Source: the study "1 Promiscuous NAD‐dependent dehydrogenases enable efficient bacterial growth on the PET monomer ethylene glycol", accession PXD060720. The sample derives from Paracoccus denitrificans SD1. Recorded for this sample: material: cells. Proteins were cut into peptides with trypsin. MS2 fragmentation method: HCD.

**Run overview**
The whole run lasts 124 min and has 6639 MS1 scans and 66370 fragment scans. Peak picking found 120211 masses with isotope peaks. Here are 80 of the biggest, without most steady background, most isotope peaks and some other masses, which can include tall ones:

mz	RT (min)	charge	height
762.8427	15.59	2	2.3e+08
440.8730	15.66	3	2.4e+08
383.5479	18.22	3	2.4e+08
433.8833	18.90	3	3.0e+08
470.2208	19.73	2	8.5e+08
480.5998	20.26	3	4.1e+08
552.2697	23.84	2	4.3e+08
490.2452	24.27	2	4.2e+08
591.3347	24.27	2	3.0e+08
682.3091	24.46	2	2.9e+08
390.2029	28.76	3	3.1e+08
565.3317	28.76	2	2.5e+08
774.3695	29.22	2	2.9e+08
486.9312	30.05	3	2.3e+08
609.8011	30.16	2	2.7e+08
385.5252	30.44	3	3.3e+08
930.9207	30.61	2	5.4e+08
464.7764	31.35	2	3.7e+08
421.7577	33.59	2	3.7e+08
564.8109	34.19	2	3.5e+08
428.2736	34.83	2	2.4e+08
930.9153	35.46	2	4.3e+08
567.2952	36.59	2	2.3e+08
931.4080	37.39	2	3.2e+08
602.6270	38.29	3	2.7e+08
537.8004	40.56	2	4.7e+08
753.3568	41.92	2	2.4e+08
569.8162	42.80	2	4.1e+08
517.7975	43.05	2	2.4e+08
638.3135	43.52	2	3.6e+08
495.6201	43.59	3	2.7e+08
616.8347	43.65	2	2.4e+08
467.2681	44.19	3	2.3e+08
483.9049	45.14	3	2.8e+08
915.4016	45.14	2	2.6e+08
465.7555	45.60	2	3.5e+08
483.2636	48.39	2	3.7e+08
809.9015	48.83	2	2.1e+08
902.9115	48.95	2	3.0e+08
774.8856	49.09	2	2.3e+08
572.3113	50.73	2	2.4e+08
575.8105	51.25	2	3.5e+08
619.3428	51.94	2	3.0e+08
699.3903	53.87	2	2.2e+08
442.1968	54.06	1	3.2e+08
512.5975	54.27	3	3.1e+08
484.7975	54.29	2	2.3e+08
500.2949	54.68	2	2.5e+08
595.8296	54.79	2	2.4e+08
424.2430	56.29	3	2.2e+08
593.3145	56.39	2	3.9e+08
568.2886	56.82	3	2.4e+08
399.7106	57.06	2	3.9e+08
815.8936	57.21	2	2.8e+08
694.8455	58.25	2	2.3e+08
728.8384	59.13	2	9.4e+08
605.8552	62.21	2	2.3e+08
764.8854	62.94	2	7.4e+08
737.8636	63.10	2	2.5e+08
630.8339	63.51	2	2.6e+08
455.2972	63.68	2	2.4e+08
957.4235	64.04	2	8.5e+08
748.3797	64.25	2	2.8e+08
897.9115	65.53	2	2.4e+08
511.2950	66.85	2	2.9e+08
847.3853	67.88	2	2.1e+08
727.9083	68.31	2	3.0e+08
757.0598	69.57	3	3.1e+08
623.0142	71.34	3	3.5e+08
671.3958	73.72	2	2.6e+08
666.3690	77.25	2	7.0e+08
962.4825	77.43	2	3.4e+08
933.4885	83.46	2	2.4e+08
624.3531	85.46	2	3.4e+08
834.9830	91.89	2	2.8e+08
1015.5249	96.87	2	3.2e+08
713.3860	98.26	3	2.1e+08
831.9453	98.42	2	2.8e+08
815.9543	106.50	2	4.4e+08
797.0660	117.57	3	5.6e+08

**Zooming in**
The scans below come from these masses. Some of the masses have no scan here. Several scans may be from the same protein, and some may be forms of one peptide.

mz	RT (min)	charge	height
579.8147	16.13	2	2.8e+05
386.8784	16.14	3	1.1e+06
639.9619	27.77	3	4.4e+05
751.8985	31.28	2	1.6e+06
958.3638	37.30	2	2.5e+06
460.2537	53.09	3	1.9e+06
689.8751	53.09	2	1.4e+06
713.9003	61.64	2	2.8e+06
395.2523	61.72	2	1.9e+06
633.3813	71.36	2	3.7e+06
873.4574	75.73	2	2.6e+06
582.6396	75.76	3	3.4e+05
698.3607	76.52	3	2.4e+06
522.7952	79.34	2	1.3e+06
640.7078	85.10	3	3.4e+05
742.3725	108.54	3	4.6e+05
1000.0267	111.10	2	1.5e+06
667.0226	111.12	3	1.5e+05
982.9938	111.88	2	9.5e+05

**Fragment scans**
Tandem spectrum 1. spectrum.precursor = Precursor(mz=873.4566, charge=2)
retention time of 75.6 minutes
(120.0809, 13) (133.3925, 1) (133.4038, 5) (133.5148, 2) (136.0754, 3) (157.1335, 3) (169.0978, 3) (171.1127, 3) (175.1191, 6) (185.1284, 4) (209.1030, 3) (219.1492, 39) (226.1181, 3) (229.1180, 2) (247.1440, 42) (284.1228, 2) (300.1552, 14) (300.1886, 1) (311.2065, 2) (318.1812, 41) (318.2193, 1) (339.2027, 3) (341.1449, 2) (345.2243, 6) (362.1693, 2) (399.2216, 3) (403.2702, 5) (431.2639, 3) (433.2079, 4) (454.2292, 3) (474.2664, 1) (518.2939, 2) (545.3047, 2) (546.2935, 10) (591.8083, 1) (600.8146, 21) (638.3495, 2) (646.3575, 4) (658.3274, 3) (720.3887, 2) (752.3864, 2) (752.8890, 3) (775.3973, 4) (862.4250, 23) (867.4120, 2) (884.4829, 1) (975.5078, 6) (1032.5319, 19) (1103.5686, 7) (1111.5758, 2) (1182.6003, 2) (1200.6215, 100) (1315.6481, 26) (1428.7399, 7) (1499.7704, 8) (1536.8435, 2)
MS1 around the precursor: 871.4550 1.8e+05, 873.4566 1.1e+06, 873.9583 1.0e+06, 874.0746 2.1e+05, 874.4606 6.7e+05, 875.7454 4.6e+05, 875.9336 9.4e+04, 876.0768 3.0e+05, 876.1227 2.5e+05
Peak assignments: 175.1191 [y1 +R]; 345.2243 [y3 +GI]; 474.2664 [y4 +E]; 545.3047 [y5 +A]; 646.3575 [y6 +T]; 775.3973 [y7 +E]; 862.4250 [y8 +S]; 975.5078 [y9 +I]; 1032.5319 [y10 +G]; 1103.5686 [y11 +A]; 1200.6215 [y12 +P]; 600.8146 [y12^2]; 1315.6481 [y13 +D]; 658.3274 [y13^2]; 1428.7399 [y14 +L]; 1499.7704 [y15 +A]; 247.1440 [b2 +FV]; 318.1812 [b3 +A]; 431.2639 [b4 +L]; 546.2935 [b5 +D]; 884.4829 [b9]; 1182.6003 [y12-H2O]; 591.8083 [y12-H2O^2]; 219.1492 [a2]; 403.2702 [a4]; 518.2939 [a5]; 157.1335 [int(AL-CO)]; 169.0978 [int(PA)]; 171.1127 [int(VA)]; 185.1284 [int(AL)]; 226.1181 [int(PAG)]; 229.1180 [int(LD)]; 284.1228 [int(DPA)]; 300.1552 [int(ALD)]; 339.2027 [int(PAGI)]; 341.1449 [int(DPAG)]; 399.2216 [int(VALD)]; 120.0809 [Imm-F]
Match: FVALDPAGISETAEGIR
Probability correct: 99%
From: Uncharacterized protein (Pden_4554, A1BAS3)

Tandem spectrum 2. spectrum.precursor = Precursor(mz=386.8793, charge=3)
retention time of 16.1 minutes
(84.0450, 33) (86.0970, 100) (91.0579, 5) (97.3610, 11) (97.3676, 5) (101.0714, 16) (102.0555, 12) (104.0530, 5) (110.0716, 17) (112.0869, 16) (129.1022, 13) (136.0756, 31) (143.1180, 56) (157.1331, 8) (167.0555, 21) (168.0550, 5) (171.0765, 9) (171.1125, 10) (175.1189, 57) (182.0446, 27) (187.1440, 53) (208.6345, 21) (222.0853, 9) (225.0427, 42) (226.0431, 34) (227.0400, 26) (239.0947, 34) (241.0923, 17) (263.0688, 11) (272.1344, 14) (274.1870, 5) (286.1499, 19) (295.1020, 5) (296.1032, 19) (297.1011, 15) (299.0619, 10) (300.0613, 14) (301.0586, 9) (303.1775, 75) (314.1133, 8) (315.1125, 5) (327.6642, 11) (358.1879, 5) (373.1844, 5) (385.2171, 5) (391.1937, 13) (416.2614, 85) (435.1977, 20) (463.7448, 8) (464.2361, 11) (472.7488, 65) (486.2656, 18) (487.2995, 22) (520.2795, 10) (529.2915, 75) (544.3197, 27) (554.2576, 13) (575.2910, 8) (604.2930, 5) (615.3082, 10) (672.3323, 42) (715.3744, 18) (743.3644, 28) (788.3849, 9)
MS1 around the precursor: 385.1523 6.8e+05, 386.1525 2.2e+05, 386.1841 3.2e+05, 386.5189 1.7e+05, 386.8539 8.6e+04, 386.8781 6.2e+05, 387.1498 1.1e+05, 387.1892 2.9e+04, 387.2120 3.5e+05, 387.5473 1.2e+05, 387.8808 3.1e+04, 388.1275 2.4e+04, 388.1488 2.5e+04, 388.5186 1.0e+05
Peak assignments: 175.1189 [y1 +R]; 303.1775 [y2 +Q]; 416.2614 [y3 +L]; 208.6345 [y3^2]; 487.2995 [y4 +A]; 544.3197 [y5 +G]; 788.3849 [y7 +DE]; 472.7488 [y8^2 +R]; 529.2915 [y9^2 +L]; 486.2656 [b4]; 615.3082 [b5 +E]; 672.3323 [b6 +G]; 743.3644 [b7 +A]; 286.1499 [y2-NH3]; 463.7448 [y8-H2O^2]; 464.2361 [y8-NH3^2]; 327.6642 [b6-H2O^2]; 187.1440 [a2]; 715.3744 [a7]; 272.1344 [int(RD)]; 385.2171 [int(LRD)]; 84.0450 [Imm-E-H2O]; 86.0970 [Imm-L/I]; 101.0714 [Imm-Q]; 102.0555 [Imm-E]; 112.0869 [Imm-R-NH3]
Match: TLRDEGALQR
Probability correct: 99%
From: Glycosyltransferase family 29 (Sialyltransferase) (Pden_2774, A1B5R4)

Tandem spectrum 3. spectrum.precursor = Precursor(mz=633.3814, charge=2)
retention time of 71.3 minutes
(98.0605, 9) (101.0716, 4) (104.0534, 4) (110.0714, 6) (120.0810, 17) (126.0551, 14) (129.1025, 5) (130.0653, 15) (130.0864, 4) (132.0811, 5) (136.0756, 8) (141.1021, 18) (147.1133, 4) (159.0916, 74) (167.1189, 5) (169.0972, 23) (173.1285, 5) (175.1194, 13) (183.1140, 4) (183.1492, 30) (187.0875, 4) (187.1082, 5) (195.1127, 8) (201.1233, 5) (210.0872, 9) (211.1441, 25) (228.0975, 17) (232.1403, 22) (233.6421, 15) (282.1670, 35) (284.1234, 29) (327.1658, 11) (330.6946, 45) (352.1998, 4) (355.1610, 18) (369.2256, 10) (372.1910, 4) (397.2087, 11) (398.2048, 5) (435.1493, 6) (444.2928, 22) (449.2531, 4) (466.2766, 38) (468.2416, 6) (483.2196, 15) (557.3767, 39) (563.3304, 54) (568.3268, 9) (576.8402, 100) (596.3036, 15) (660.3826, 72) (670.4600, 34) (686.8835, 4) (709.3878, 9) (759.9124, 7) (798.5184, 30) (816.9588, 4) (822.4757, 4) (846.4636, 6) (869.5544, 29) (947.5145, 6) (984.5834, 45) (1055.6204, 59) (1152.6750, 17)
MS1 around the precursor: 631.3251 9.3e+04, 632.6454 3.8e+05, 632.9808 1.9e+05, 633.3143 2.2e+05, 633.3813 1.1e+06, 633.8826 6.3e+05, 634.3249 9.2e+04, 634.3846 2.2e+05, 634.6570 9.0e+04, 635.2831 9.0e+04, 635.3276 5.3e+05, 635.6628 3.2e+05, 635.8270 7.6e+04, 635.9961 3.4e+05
Peak assignments: 175.1194 [y1 +R]; 232.1403 [y2 +G]; 444.2928 [y4 +LV]; 557.3767 [y5 +L]; 670.4600 [y6 +I]; 798.5184 [y7 +Q]; 869.5544 [y8 +A]; 984.5834 [y9 +D]; 1055.6204 [y10 +A]; 1152.6750 [y11 +P]; 576.8402 [y11^2]; 211.1441 [b2 +LP]; 397.2087 [b4 +AD]; 468.2416 [b5 +A]; 596.3036 [b6 +Q]; 709.3878 [b7 +I]; 822.4757 [b8 +L]; 568.3268 [y11-NH3^2]; 183.1492 [a2]; 141.1021 [int(PA-CO)]; 169.0972 [int(PA)]; 284.1234 [int(PAD)]; 355.1610 [int(PADA)]; 483.2196 [int(PADAQ)]; 101.0716 [Imm-Q]
Match: LPADAQILLVGR
Probability correct: 99%
From: Uncharacterized protein (Pden_4554, A1BAS3)
Apparently also in the isolation window: GSTVAFDGDVTWPPPPPR, 3+, precursor 632.65. Ions: 369.2256 [y3]; 466.2766 [y4]; 563.3304 [y5]; 660.3826 [y6]; 846.4636 [y7]; 947.5145 [y8]

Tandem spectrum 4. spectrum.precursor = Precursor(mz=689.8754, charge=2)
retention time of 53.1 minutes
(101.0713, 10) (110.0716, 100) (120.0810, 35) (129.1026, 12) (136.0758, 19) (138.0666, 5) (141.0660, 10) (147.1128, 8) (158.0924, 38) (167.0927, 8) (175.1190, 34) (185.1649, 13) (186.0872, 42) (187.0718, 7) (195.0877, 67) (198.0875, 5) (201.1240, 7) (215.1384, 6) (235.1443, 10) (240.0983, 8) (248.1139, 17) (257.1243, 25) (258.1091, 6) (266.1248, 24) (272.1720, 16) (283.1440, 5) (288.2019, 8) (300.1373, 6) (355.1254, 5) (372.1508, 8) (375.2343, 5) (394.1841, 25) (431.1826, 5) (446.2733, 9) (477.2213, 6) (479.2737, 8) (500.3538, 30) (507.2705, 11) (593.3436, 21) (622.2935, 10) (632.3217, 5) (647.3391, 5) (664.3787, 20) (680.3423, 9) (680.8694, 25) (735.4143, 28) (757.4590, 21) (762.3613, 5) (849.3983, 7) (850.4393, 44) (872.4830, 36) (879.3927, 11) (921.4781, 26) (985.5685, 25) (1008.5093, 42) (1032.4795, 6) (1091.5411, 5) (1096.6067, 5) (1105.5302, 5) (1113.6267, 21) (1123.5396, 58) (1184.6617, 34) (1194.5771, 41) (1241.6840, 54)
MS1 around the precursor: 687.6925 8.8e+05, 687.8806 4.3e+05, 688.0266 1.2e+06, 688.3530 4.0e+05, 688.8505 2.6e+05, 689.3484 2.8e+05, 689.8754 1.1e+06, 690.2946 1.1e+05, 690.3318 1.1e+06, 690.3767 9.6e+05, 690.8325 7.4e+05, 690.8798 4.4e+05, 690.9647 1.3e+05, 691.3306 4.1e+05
Peak assignments: 175.1190 [y1 +R]; 288.2019 [y2 +I]; 500.3538 [y4 +LV]; 757.4590 [y7 +AAD]; 872.4830 [y8 +D]; 985.5685 [y9 +I]; 1113.6267 [y10 +Q]; 1184.6617 [y11 +A]; 1241.6840 [y12 +G]; 195.0877 [b2 +HG]; 266.1248 [b3 +A]; 394.1841 [b4 +Q]; 507.2705 [b5 +I]; 622.2935 [b6 +D]; 879.3927 [b9 +AAD]; 1091.5411 [b11 +LV]; 158.0924 [y1-NH3]; 1096.6067 [y10-NH3]; 248.1139 [b3-H2O]; 167.0927 [a2]; 479.2737 [a5]; 680.8694 [parent-H2O^2]; 187.0718 [int(DA)]; 258.1091 [int(DAA)]; 101.0713 [Imm-Q]; 110.0716 [Imm-H]
Match: HGAQIDAADLVIR
Probability correct: 99%
From: Glycosyltransferase family 29 (Sialyltransferase) (Pden_2774, A1B5R4)
Apparently also in the isolation window: NAADSADAAFASLR, 2+, precursor 690.33. Ions: 186.0872 [b2]; 257.1243 [b3]; 372.1508 [b4]; 375.2343 [y3]; 446.2733 [y4]; 593.3436 [y5]; 664.3787 [y6]; 735.4143 [y7]; 850.4393 [y8]; 921.4781 [y9]; 1008.5093 [y10]; 1123.5396 [y11]; 1194.5771 [y12]

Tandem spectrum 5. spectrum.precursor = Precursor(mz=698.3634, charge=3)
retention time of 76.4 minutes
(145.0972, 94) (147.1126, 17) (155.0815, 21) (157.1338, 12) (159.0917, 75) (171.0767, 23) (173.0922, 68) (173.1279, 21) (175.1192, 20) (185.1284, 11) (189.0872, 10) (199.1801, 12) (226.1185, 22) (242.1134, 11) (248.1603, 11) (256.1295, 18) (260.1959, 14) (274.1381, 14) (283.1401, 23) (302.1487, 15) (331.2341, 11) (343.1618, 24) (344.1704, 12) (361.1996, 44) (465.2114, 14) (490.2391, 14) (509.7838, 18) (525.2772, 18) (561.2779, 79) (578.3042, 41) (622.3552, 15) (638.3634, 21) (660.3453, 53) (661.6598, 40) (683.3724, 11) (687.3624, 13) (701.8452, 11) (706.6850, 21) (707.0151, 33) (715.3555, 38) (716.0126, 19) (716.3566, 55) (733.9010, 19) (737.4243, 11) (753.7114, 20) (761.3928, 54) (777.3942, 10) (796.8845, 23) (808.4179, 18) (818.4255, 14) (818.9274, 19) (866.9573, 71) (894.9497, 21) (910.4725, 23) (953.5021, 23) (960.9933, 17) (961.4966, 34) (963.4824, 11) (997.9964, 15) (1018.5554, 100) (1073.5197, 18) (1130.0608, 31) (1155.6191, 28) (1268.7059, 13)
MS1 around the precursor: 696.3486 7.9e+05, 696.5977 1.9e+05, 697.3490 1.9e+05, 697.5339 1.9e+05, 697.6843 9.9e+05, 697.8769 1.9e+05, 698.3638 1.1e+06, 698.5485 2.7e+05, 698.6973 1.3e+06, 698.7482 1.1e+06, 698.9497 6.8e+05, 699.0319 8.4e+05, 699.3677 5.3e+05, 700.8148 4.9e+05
Peak assignments: 147.1126 [y1 +K]; 260.1959 [y2 +L]; 331.2341 [y3 +A]; 622.3552 [y5 +YQ]; 808.4179 [y7 +AD]; 1018.5554 [y9 +PL]; 509.7838 [y9^2]; 1155.6191 [y10 +H]; 578.3042 [y10^2]; 1268.7059 [y11 +L]; 818.4255 [y14^2 +GFY]; 866.9573 [y15^2 +P]; 910.4725 [y16^2 +S]; 960.9933 [y17^2 +T]; 173.0922 [b2 +TA]; 274.1381 [b3 +T]; 155.0815 [b2-H2O]; 256.1295 [b3-H2O]; 343.1618 [b4-H2O]; 145.0972 [a2]; 242.1134 [int(SPG)]; 302.1487 [int(PGF)]; 465.2114 [int(PGFY)]; 561.2779 [int(FYLH)]; 715.3555 [int(PGFYLH)]; 818.9274 [y14^2 M+1]; 961.4966 [y17^2 M+1]
Match: TATSPGFYLHPLADYQALK
Probability correct: 99%
From: Glycosyltransferase family 29 (Sialyltransferase) (Pden_2774, A1B5R4)

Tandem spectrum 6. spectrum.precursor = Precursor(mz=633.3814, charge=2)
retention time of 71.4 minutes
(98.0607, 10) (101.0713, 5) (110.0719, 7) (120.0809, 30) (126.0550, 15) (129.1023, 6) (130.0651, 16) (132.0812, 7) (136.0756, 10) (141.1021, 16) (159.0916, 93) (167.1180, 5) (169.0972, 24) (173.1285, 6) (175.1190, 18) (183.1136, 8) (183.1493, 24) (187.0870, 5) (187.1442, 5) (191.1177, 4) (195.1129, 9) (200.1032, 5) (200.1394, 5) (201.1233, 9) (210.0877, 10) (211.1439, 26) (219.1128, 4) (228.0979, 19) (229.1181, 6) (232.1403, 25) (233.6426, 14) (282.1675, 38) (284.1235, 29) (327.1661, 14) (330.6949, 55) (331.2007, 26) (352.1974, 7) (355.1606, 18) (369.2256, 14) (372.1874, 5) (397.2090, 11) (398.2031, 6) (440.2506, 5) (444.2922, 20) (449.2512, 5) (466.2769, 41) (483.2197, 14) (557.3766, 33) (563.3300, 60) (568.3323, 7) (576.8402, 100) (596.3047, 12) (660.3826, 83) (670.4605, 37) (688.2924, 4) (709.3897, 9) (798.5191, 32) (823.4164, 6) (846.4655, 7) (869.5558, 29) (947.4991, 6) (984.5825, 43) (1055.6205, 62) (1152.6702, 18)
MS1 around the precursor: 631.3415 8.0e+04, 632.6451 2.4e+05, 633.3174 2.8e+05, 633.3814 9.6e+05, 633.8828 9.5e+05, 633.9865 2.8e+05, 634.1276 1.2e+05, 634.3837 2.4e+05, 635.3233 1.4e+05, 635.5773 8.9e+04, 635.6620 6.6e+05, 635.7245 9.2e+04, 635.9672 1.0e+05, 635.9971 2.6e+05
The same precursor as scan 3 and at about the same time. Recurring here: that scan's y5, y6, y7, y8, y9, y10, y11 and y11^2.
Peak assignments: 175.1190 [y1 +R]; 232.1403 [y2 +G]; 444.2922 [y4 +LV]; 557.3766 [y5 +L]; 670.4605 [y6 +I]; 798.5191 [y7 +Q]; 869.5558 [y8 +A]; 984.5825 [y9 +D]; 1055.6205 [y10 +A]; 1152.6702 [y11 +P]; 576.8402 [y11^2]; 211.1439 [b2 +LP]; 397.2090 [b4 +AD]; 596.3047 [b6 +AQ]; 709.3897 [b7 +I]; 568.3323 [y11-NH3^2]; 183.1493 [a2]; 284.1235 [int(PAD)]; 355.1606 [int(PADA)]; 483.2197 [int(PADAQ)]; 101.0713 [Imm-Q]
Match: LPADAQILLVGR
Probability correct: 99%
From: Uncharacterized protein (Pden_4554, A1BAS3)
Apparently also in the isolation window: GSTVAFDGDVTWPPPPPR, 3+, precursor 632.65. Ions: 369.2256 [y3]; 466.2769 [y4]; 563.3300 [y5]; 660.3826 [y6]; 846.4655 [y7]

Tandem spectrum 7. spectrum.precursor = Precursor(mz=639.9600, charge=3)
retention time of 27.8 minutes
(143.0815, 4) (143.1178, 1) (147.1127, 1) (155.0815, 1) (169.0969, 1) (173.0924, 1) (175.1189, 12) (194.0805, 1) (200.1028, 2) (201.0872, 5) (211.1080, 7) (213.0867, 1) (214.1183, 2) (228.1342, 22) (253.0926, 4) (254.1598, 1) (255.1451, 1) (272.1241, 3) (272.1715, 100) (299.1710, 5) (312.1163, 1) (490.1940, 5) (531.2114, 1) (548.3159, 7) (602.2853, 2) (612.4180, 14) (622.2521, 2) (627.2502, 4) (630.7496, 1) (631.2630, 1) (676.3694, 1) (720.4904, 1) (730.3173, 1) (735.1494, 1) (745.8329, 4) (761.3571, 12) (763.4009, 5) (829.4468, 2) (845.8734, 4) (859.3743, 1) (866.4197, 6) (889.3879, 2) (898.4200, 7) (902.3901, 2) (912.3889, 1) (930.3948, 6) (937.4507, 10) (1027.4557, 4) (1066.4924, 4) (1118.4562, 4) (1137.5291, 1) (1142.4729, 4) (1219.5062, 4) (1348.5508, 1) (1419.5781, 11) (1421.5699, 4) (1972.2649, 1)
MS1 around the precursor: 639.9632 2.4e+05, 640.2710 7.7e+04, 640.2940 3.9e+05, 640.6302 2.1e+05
Peak assignments: -
Match: no peptide assigned

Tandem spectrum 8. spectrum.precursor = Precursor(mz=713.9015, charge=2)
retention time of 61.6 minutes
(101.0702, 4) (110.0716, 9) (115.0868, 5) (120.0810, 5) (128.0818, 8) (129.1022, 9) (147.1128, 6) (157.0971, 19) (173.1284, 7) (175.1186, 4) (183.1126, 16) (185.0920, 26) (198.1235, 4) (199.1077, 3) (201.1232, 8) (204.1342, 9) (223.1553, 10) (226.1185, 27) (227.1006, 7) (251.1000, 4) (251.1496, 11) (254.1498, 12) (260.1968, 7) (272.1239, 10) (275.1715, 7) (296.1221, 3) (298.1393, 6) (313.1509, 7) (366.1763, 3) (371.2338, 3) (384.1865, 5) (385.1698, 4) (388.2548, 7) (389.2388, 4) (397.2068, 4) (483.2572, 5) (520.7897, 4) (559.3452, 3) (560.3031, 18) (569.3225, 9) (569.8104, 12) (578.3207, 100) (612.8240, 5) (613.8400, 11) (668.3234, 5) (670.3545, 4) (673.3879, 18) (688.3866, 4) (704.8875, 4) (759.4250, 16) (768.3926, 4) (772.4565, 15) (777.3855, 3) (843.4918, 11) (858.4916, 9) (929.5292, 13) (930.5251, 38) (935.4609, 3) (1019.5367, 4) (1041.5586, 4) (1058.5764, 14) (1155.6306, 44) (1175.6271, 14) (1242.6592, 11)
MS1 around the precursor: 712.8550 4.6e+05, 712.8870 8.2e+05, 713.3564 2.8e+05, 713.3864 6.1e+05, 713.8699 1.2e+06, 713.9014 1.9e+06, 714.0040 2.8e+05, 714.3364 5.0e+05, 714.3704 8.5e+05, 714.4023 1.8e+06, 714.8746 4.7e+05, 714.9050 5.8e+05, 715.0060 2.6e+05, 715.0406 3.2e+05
Peak assignments: 147.1128 [y1 +K]; 204.1342 [y2 +G]; 275.1715 [y3 +A]; 388.2548 [y4 +L]; 560.3031 [y6 +GD]; 673.3879 [y7 +L]; 772.4565 [y8 +V]; 843.4918 [y9 +A]; 930.5251 [y10 +S]; 1058.5764 [y11 +Q]; 1155.6306 [y12 +P]; 578.3207 [y12^2]; 613.8400 [y13^2 +A]; 201.1232 [b2 +LS]; 129.1022 [y1-H2O]; 1041.5586 [y11-NH3]; 520.7897 [y11-H2O^2]; 569.8104 [y12-NH3^2]; 183.1126 [b2-H2O]; 254.1498 [b3-H2O]; 173.1284 [a2]; 704.8875 [parent-H2O^2]; 198.1235 [int(PQ-CO)]; 226.1185 [int(PQ)]; 313.1509 [int(PQS)]; 384.1865 [int(SAPQ)]; 483.2572 [int(PQSAV)]; 101.0702 [Imm-Q]
Match: LSAPQSAVLGDLAGK
Probability correct: 99%
From: Glycosyltransferase family 29 (Sialyltransferase) (Pden_2774, A1B5R4)
Apparently also in the isolation window: SPSPEAVAEAVELK, 2+, precursor 713.87. Ions: 185.0920 [b2]; 260.1968 [y2]; 272.1239 [b3]; 389.2388 [y3]; 559.3452 [y5]; 668.3234 [b7]; 688.3866 [y6]; 759.4250 [y7]; 858.4916 [y8]; 929.5292 [y9]; 1242.6592 [y12]

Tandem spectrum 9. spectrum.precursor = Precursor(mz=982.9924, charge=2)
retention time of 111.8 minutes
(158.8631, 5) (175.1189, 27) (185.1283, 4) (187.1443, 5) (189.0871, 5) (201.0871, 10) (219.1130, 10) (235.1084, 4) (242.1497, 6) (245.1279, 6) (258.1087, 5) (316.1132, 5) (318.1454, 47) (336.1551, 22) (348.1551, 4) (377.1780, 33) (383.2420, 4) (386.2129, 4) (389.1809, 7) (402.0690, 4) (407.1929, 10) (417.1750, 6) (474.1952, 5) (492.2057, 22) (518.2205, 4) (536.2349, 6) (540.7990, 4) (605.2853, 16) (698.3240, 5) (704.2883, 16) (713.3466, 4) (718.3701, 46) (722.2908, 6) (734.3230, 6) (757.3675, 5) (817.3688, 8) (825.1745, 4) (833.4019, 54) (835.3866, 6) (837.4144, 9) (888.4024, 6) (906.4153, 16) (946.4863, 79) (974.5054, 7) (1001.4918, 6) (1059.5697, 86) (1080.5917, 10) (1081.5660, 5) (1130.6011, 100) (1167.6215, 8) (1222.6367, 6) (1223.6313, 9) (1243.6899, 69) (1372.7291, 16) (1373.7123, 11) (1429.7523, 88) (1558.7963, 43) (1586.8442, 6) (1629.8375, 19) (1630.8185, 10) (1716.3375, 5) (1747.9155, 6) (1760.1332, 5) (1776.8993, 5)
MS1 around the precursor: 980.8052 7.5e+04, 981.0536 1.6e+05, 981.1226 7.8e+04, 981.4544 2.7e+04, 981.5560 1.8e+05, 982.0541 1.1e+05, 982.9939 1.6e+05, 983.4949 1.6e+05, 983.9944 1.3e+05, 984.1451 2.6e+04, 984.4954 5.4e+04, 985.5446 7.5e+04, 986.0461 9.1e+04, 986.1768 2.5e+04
Peak assignments: 175.1189 [y1 +R]; 377.1780 [y3 +SD]; 492.2057 [y4 +D]; 605.2853 [y5 +L]; 718.3701 [y6 +L]; 833.4019 [y7 +D]; 946.4863 [y8 +L]; 1059.5697 [y9 +L]; 1130.6011 [y10 +A]; 1243.6899 [y11 +L]; 1372.7291 [y12 +E]; 1429.7523 [y13 +G]; 1558.7963 [y14 +E]; 1629.8375 [y15 +A]; 1776.8993 [y16 +F]; 189.0871 [b2 +TS]; 336.1551 [b3 +F]; 407.1929 [b4 +A]; 536.2349 [b5 +E]; 722.2908 [b7 +GE]; 835.3866 [b8 +L]; 906.4153 [b9 +A]; 474.1952 [y4-H2O]; 318.1454 [b3-H2O]; 389.1809 [b4-H2O]; 518.2205 [b5-H2O]; 704.2883 [b7-H2O]; 817.3688 [b8-H2O]; 888.4024 [b9-H2O]; 1001.4918 [b10-H2O]; 185.1283 [int(LA)]; 201.0871 [int(AE)]; 219.1130 [int(FA)]; 235.1084 [int(SF)]; 258.1087 [int(AEG)]; 316.1132 [int(EGE)]; 348.1551 [int(FAE)]
Match: TSFAEGELALLDLLDSDR
Probability correct: 99%
From: RND efflux system, outer membrane lipoprotein, NodT family (Pden_3449, A1B7M6)

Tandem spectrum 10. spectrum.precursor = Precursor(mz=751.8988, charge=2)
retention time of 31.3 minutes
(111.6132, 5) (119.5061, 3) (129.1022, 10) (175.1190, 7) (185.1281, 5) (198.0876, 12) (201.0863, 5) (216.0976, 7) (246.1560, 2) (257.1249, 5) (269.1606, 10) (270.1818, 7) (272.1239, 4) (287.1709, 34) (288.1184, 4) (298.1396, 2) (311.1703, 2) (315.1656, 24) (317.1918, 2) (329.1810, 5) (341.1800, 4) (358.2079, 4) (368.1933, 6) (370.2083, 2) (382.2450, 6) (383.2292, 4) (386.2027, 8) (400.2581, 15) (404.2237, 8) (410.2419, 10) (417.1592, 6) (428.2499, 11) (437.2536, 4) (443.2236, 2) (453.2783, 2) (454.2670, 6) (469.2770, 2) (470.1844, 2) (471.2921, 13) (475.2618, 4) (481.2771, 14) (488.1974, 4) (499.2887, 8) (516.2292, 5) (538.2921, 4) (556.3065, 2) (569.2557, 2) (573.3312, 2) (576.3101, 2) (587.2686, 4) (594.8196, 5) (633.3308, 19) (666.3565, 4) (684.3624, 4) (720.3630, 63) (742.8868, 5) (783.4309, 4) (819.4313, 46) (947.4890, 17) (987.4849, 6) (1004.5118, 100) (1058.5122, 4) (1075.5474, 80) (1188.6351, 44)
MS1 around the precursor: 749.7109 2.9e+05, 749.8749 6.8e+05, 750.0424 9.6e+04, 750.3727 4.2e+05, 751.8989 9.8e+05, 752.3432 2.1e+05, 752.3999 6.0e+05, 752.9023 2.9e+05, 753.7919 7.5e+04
Peak assignments: 175.1190 [y1 +R]; 246.1560 [y2 +A]; 317.1918 [y3 +A]; 404.2237 [y4 +S]; 475.2618 [y5 +A]; 576.3101 [y6 +T]; 633.3308 [y7 +G]; 720.3630 [y8 +S]; 819.4313 [y9 +V]; 947.4890 [y10 +Q]; 1004.5118 [y11 +G]; 1075.5474 [y12 +A]; 1188.6351 [y13 +L]; 594.8196 [y13^2]; 216.0976 [b3 +GTG]; 315.1656 [b4 +V]; 428.2499 [b5 +L]; 499.2887 [b6 +A]; 556.3065 [b7 +G]; 684.3624 [b8 +Q]; 783.4309 [b9 +V]; 987.4849 [y11-NH3]; 1058.5122 [y12-NH3]; 198.0876 [b3-H2O]; 410.2419 [b5-H2O]; 481.2771 [b6-H2O]; 538.2921 [b7-H2O]; 666.3565 [b8-H2O]; 287.1709 [a4]; 400.2581 [a5]; 471.2921 [a6]; 742.8868 [parent-H2O^2]; 185.1281 [int(LA)]; 257.1249 [int(AGQ)]; 270.1818 [int(GVL)]; 370.2083 [int(LAGQ)]
Match: GTGVLAGQVSGTASAAR
Probability correct: 99%
From: RND efflux system, outer membrane lipoprotein, NodT family (Pden_3449, A1B7M6)

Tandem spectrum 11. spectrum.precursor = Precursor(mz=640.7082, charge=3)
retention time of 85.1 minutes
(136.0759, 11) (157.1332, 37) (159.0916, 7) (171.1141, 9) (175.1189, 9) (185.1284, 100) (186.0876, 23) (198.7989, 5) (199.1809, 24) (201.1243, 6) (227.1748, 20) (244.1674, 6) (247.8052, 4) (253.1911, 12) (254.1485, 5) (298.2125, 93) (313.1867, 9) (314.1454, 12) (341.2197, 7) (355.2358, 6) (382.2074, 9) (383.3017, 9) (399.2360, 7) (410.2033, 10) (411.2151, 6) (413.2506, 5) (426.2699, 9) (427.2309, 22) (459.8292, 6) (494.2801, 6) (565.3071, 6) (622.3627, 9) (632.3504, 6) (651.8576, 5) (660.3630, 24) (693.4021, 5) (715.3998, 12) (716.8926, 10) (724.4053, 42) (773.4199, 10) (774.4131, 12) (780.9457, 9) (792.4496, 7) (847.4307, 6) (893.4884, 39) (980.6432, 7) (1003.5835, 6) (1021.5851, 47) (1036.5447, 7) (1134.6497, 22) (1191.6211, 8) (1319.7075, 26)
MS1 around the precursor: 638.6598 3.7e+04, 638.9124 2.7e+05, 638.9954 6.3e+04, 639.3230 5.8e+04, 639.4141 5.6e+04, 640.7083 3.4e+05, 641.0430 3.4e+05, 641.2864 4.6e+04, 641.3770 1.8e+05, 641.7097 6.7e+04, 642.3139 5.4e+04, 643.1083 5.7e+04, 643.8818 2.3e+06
Peak assignments: -
Match: not identified

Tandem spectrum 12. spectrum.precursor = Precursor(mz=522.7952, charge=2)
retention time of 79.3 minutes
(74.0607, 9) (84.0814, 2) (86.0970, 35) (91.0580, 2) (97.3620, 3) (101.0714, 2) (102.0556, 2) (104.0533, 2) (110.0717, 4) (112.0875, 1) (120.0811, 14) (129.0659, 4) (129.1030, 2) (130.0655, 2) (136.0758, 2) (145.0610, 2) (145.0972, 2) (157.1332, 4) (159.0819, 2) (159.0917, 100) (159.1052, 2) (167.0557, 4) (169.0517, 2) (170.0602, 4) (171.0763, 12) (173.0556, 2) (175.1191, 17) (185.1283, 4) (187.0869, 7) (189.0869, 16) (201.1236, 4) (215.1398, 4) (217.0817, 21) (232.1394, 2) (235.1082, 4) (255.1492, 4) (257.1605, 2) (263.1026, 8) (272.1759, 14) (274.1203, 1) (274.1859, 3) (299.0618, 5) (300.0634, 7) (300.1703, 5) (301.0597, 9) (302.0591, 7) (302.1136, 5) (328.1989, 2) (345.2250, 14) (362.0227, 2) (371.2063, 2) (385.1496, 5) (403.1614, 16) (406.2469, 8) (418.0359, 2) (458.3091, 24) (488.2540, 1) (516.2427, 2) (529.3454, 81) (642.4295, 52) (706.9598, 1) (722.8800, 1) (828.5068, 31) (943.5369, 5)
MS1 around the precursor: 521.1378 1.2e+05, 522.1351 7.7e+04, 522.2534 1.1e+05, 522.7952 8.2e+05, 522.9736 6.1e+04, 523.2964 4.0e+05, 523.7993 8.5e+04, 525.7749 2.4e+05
Peak assignments: 175.1191 [y1 +R]; 274.1859 [y2 +V]; 345.2250 [y3 +A]; 458.3091 [y4 +L]; 529.3454 [y5 +A]; 642.4295 [y6 +L]; 828.5068 [y7 +W]; 943.5369 [y8 +D]; 217.0817 [b2 +TD]; 403.1614 [b3 +W]; 516.2427 [b4 +L]; 257.1605 [y2-NH3]; 328.1989 [y3-NH3]; 406.2469 [y7-NH3^2]; 385.1496 [b3-H2O]; 74.0607 [a1]; 189.0869 [a2]; 488.2540 [a4]; 157.1332 [int(LA-CO)]; 185.1283 [int(LA)]; 272.1759 [int(WL-CO)]; 274.1203 [int(DW-CO)]; 300.1703 [int(WL)]; 302.1136 [int(DW)]; 371.2063 [int(WLA)]; 86.0970 [Imm-L/I]; 112.0875 [Imm-R-NH3]; 159.0917 [Imm-W]
Match: TDWLALAVR
Probability correct: 99%
From: Glycosyltransferase family 29 (Sialyltransferase) (Pden_2774, A1B5R4)

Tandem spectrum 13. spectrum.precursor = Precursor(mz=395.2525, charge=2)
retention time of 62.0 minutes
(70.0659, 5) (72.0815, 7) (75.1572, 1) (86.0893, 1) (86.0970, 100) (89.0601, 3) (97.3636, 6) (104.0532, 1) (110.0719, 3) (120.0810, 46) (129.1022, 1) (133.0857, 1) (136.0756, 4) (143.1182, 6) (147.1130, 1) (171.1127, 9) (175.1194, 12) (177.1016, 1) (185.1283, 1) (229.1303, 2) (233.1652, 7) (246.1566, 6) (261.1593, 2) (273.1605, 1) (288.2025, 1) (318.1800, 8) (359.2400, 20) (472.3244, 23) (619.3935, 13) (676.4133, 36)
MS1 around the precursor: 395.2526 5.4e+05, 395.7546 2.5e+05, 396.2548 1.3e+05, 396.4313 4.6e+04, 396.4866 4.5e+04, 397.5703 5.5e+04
Peak assignments: 175.1194 [y1 +R]; 246.1566 [y2 +A]; 359.2400 [y3 +I]; 472.3244 [y4 +L]; 619.3935 [y5 +F]; 676.4133 [y6 +G]; 171.1127 [b2 +LG]; 318.1800 [b3 +F]; 229.1303 [y2-NH3]; 143.1182 [a2]; 185.1283 [int(IA)]; 233.1652 [int(FL-CO)]; 261.1593 [int(FL)]; 86.0970 [Imm-L/I]; 120.0810 [Imm-F]
Match: LGFLIAR
Probability correct: 99%
From: Glycosyltransferase family 29 (Sialyltransferase) (Pden_2774, A1B5R4)

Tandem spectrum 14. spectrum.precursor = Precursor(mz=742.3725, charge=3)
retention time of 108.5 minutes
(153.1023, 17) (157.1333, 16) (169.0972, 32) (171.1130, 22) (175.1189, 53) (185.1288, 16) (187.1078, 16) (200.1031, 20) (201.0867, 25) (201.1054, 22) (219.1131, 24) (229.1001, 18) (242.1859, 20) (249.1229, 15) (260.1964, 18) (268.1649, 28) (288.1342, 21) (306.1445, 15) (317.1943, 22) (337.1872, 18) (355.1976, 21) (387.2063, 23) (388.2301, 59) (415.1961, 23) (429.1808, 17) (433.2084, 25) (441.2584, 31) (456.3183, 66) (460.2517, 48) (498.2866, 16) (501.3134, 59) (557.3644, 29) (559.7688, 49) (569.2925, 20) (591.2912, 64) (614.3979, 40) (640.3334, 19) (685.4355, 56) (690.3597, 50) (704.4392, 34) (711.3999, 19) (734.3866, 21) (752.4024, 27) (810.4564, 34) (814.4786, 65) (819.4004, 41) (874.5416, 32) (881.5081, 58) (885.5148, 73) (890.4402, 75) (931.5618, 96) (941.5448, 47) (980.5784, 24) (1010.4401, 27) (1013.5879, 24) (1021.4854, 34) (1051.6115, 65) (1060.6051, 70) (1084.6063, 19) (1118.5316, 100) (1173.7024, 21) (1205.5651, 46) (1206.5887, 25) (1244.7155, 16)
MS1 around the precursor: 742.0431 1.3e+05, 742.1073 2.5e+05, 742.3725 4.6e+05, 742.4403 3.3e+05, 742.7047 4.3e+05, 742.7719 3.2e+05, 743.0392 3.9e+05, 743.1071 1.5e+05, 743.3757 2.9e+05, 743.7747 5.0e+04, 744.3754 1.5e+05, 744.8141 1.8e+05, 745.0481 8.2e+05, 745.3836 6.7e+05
Peak assignments: 175.1189 [y1 +R]; 317.1943 [y3 +AA]; 388.2301 [y4 +A]; 501.3134 [y5 +L]; 614.3979 [y6 +L]; 685.4355 [y7 +A]; 814.4786 [y8 +E]; 885.5148 [y9 +A]; 1084.6063 [y11 +AQ]; 433.2084 [b4]; 1010.4401 [b9]; 498.2866 [y10-H2O^2]; 415.1961 [b4-H2O]; 249.1229 [a2]; 306.1445 [a3]
Match: EFGVVSEFDMAQAEALLAAAR
Probability correct: 90%
Not ruled out: FASLYGLPAVSPMAEVMGLDR with an M+1 precursor - 5%
From: RND efflux system, outer membrane lipoprotein, NodT family (Pden_3449, A1B7M6)
Apparently also in the isolation window: LKPSDVAVAVAIEGGLFTPVLK, 3+, precursor 742.10. Ions: 242.1859 [b2]; 260.1964 [y2]; 456.3183 [y4]; 557.3644 [y5]; 711.3999 [b7]; 874.5416 [y8]; 881.5081 [b9]; 931.5618 [y9]; 980.5784 [b10]; 1051.6115 [b11]; 1060.6051 [y10]

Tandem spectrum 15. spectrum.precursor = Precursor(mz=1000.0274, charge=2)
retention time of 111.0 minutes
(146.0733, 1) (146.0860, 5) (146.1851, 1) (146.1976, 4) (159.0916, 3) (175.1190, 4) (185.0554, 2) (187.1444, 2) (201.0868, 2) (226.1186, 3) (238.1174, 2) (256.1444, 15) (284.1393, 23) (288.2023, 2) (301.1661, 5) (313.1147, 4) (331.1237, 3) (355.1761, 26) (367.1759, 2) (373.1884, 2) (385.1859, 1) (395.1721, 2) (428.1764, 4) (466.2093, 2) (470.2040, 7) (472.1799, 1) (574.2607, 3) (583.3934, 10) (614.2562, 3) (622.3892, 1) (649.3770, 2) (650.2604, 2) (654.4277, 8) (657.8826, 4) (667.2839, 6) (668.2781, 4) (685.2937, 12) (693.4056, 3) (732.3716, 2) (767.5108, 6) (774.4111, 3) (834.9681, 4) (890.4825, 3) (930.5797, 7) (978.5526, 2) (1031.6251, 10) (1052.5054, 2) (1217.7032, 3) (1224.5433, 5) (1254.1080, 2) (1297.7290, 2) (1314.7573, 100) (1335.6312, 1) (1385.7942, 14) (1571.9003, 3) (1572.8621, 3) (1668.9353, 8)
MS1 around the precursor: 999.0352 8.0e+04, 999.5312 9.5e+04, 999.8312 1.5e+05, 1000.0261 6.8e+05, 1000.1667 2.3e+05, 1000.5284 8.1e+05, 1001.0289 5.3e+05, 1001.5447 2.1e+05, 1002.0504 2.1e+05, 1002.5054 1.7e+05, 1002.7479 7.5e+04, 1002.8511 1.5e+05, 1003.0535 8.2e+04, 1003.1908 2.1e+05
Peak assignments: 175.1190 [y1 +R]; 288.2023 [y2 +I]; 583.3934 [y5 +PVV]; 654.4277 [y6 +A]; 767.5108 [y7 +L]; 930.5797 [y8 +Y]; 1031.6251 [y9 +T]; 1217.7032 [y10 +W]; 1314.7573 [y11 +P]; 657.8826 [y11^2]; 1385.7942 [y12 +A]; 693.4056 [y12^2]; 1668.9353 [y14 +PW]; 834.9681 [y14^2]; 331.1237 [b3 +DSQ]; 428.1764 [b4 +P]; 614.2562 [b5 +W]; 685.2937 [b6 +A]; 1297.7290 [y11-NH3]; 890.4825 [y15-NH3^2]; 185.0554 [b2-H2O]; 313.1147 [b3-H2O]; 667.2839 [b6-H2O]; 226.1186 [int(QP)]; 256.1444 [int(PW-CO)]; 284.1393 [int(PW)]; 355.1761 [int(PWA)]; 367.1759 [int(PWT-H2O)]; 385.1859 [int(PWT)]; 732.3716 [int(PWTYLA)]; 159.0916 [Imm-W]
Match: DSQPWAPWTYLAPVVIR
Probability correct: 99%
From: Uncharacterized protein (Pden_4554, A1BAS3)

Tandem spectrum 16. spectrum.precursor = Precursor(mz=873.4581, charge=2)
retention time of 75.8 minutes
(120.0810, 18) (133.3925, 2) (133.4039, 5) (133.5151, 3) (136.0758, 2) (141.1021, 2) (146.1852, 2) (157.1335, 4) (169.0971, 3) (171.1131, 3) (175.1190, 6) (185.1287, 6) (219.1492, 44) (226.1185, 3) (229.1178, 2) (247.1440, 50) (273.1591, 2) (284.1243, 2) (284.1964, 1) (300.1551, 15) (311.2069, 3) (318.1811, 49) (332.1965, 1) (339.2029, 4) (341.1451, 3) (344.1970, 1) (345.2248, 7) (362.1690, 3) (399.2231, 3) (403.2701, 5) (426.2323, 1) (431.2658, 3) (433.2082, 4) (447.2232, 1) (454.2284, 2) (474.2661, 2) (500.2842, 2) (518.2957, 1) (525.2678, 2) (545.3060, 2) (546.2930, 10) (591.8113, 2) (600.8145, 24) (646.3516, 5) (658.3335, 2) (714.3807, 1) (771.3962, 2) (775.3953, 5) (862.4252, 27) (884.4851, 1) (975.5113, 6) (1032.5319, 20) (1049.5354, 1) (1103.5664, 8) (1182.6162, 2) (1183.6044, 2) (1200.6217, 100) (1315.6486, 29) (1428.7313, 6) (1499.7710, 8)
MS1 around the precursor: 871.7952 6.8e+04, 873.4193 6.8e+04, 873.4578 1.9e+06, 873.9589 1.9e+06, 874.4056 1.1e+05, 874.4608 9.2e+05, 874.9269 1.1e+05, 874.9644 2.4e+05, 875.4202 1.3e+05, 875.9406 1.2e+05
Same precursor as scan 1 and at about the same time. Shared peaks include scan 1's y10, y11, y12, y12^2, y13, y13^2, y14 and y15.
Peak assignments: 175.1190 [y1 +R]; 345.2248 [y3 +GI]; 474.2661 [y4 +E]; 545.3060 [y5 +A]; 646.3516 [y6 +T]; 775.3953 [y7 +E]; 862.4252 [y8 +S]; 975.5113 [y9 +I]; 1032.5319 [y10 +G]; 1103.5664 [y11 +A]; 1200.6217 [y12 +P]; 600.8145 [y12^2]; 1315.6486 [y13 +D]; 658.3335 [y13^2]; 1428.7313 [y14 +L]; 1499.7710 [y15 +A]; 247.1440 [b2 +FV]; 318.1811 [b3 +A]; 431.2658 [b4 +L]; 546.2930 [b5 +D]; 714.3807 [b7 +PA]; 771.3962 [b8 +G]; 884.4851 [b9 +I]; 1182.6162 [y12-H2O]; 591.8113 [y12-H2O^2]; 1183.6044 [b12-H2O]; 219.1492 [a2]; 403.2701 [a4]; 518.2957 [a5]; 141.1021 [int(PA-CO)]; 157.1335 [int(AL-CO)]; 169.0971 [int(PA)]; 171.1131 [int(VA)]; 185.1287 [int(AL)]; 226.1185 [int(PAG)]; 229.1178 [int(LD)]; 284.1243 [int(DPA)]; 284.1964 [int(VAL)]; 300.1551 [int(ALD)]; 339.2029 [int(PAGI)]; 341.1451 [int(DPAG)]; 399.2231 [int(VALD)]; 426.2323 [int(PAGIS)]; 120.0810 [Imm-F]
Match: FVALDPAGISETAEGIR
Probability correct: 99%
From: Uncharacterized protein (Pden_4554, A1BAS3)

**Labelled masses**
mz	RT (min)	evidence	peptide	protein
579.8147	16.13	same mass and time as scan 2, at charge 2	TLRDEGALQR	Glycosyltransferase family 29 (Sialyltransferase) (A1B5R4)
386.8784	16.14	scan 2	TLRDEGALQR	Glycosyltransferase family 29 (Sialyltransferase) (A1B5R4)
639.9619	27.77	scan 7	not assigned	-
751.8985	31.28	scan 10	GTGVLAGQVSGTASAAR	RND efflux system, outer membrane lipoprotein, NodT family (A1B7M6)
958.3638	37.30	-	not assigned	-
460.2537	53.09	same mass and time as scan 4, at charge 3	HGAQIDAADLVIR	Glycosyltransferase family 29 (Sialyltransferase) (A1B5R4)
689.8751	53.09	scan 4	HGAQIDAADLVIR	Glycosyltransferase family 29 (Sialyltransferase) (A1B5R4)
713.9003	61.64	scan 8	LSAPQSAVLGDLAGK	Glycosyltransferase family 29 (Sialyltransferase) (A1B5R4)
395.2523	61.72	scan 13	LGFLIAR	Glycosyltransferase family 29 (Sialyltransferase) (A1B5R4)
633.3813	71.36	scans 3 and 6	LPADAQILLVGR	Uncharacterized protein (A1BAS3)
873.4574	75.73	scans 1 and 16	FVALDPAGISETAEGIR	Uncharacterized protein (A1BAS3)
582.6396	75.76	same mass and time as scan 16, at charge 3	FVALDPAGISETAEGIR	Uncharacterized protein (A1BAS3)
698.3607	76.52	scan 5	TATSPGFYLHPLADYQALK	Glycosyltransferase family 29 (Sialyltransferase) (A1B5R4)
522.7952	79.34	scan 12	TDWLALAVR	Glycosyltransferase family 29 (Sialyltransferase) (A1B5R4)
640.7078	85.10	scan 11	not assigned	-
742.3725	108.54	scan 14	EFGVVSEFDMAQAEALLAAAR	RND efflux system, outer membrane lipoprotein, NodT family (A1B7M6)
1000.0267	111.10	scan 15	DSQPWAPWTYLAPVVIR	Uncharacterized protein (A1BAS3)
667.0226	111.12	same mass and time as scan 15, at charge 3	DSQPWAPWTYLAPVVIR	Uncharacterized protein (A1BAS3)
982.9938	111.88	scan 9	TSFAEGELALLDLLDSDR	RND efflux system, outer membrane lipoprotein, NodT family (A1B7M6)

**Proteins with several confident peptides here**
- Scans 1, 3, 6, 15 and 16: 3 peptides of Uncharacterized protein (Pden_4554, A1BAS3). These scans cover residues 68-113 of its 165 residues.
- Scans 2, 4, 5, 8, 12 and 13: 6 peptides of Glycosyltransferase family 29 (Sialyltransferase) (Pden_2774, A1B5R4). These scans cover residues 4-35, 51-63, 79-87 and 115-133 of its 204 residues.
- Scans 9, 10 and 14: 3 peptides of RND efflux system, outer membrane lipoprotein, NodT family (Pden_3449, A1B7M6). These scans cover residues 93-109, 204-224 and 402-419 of its 458 residues.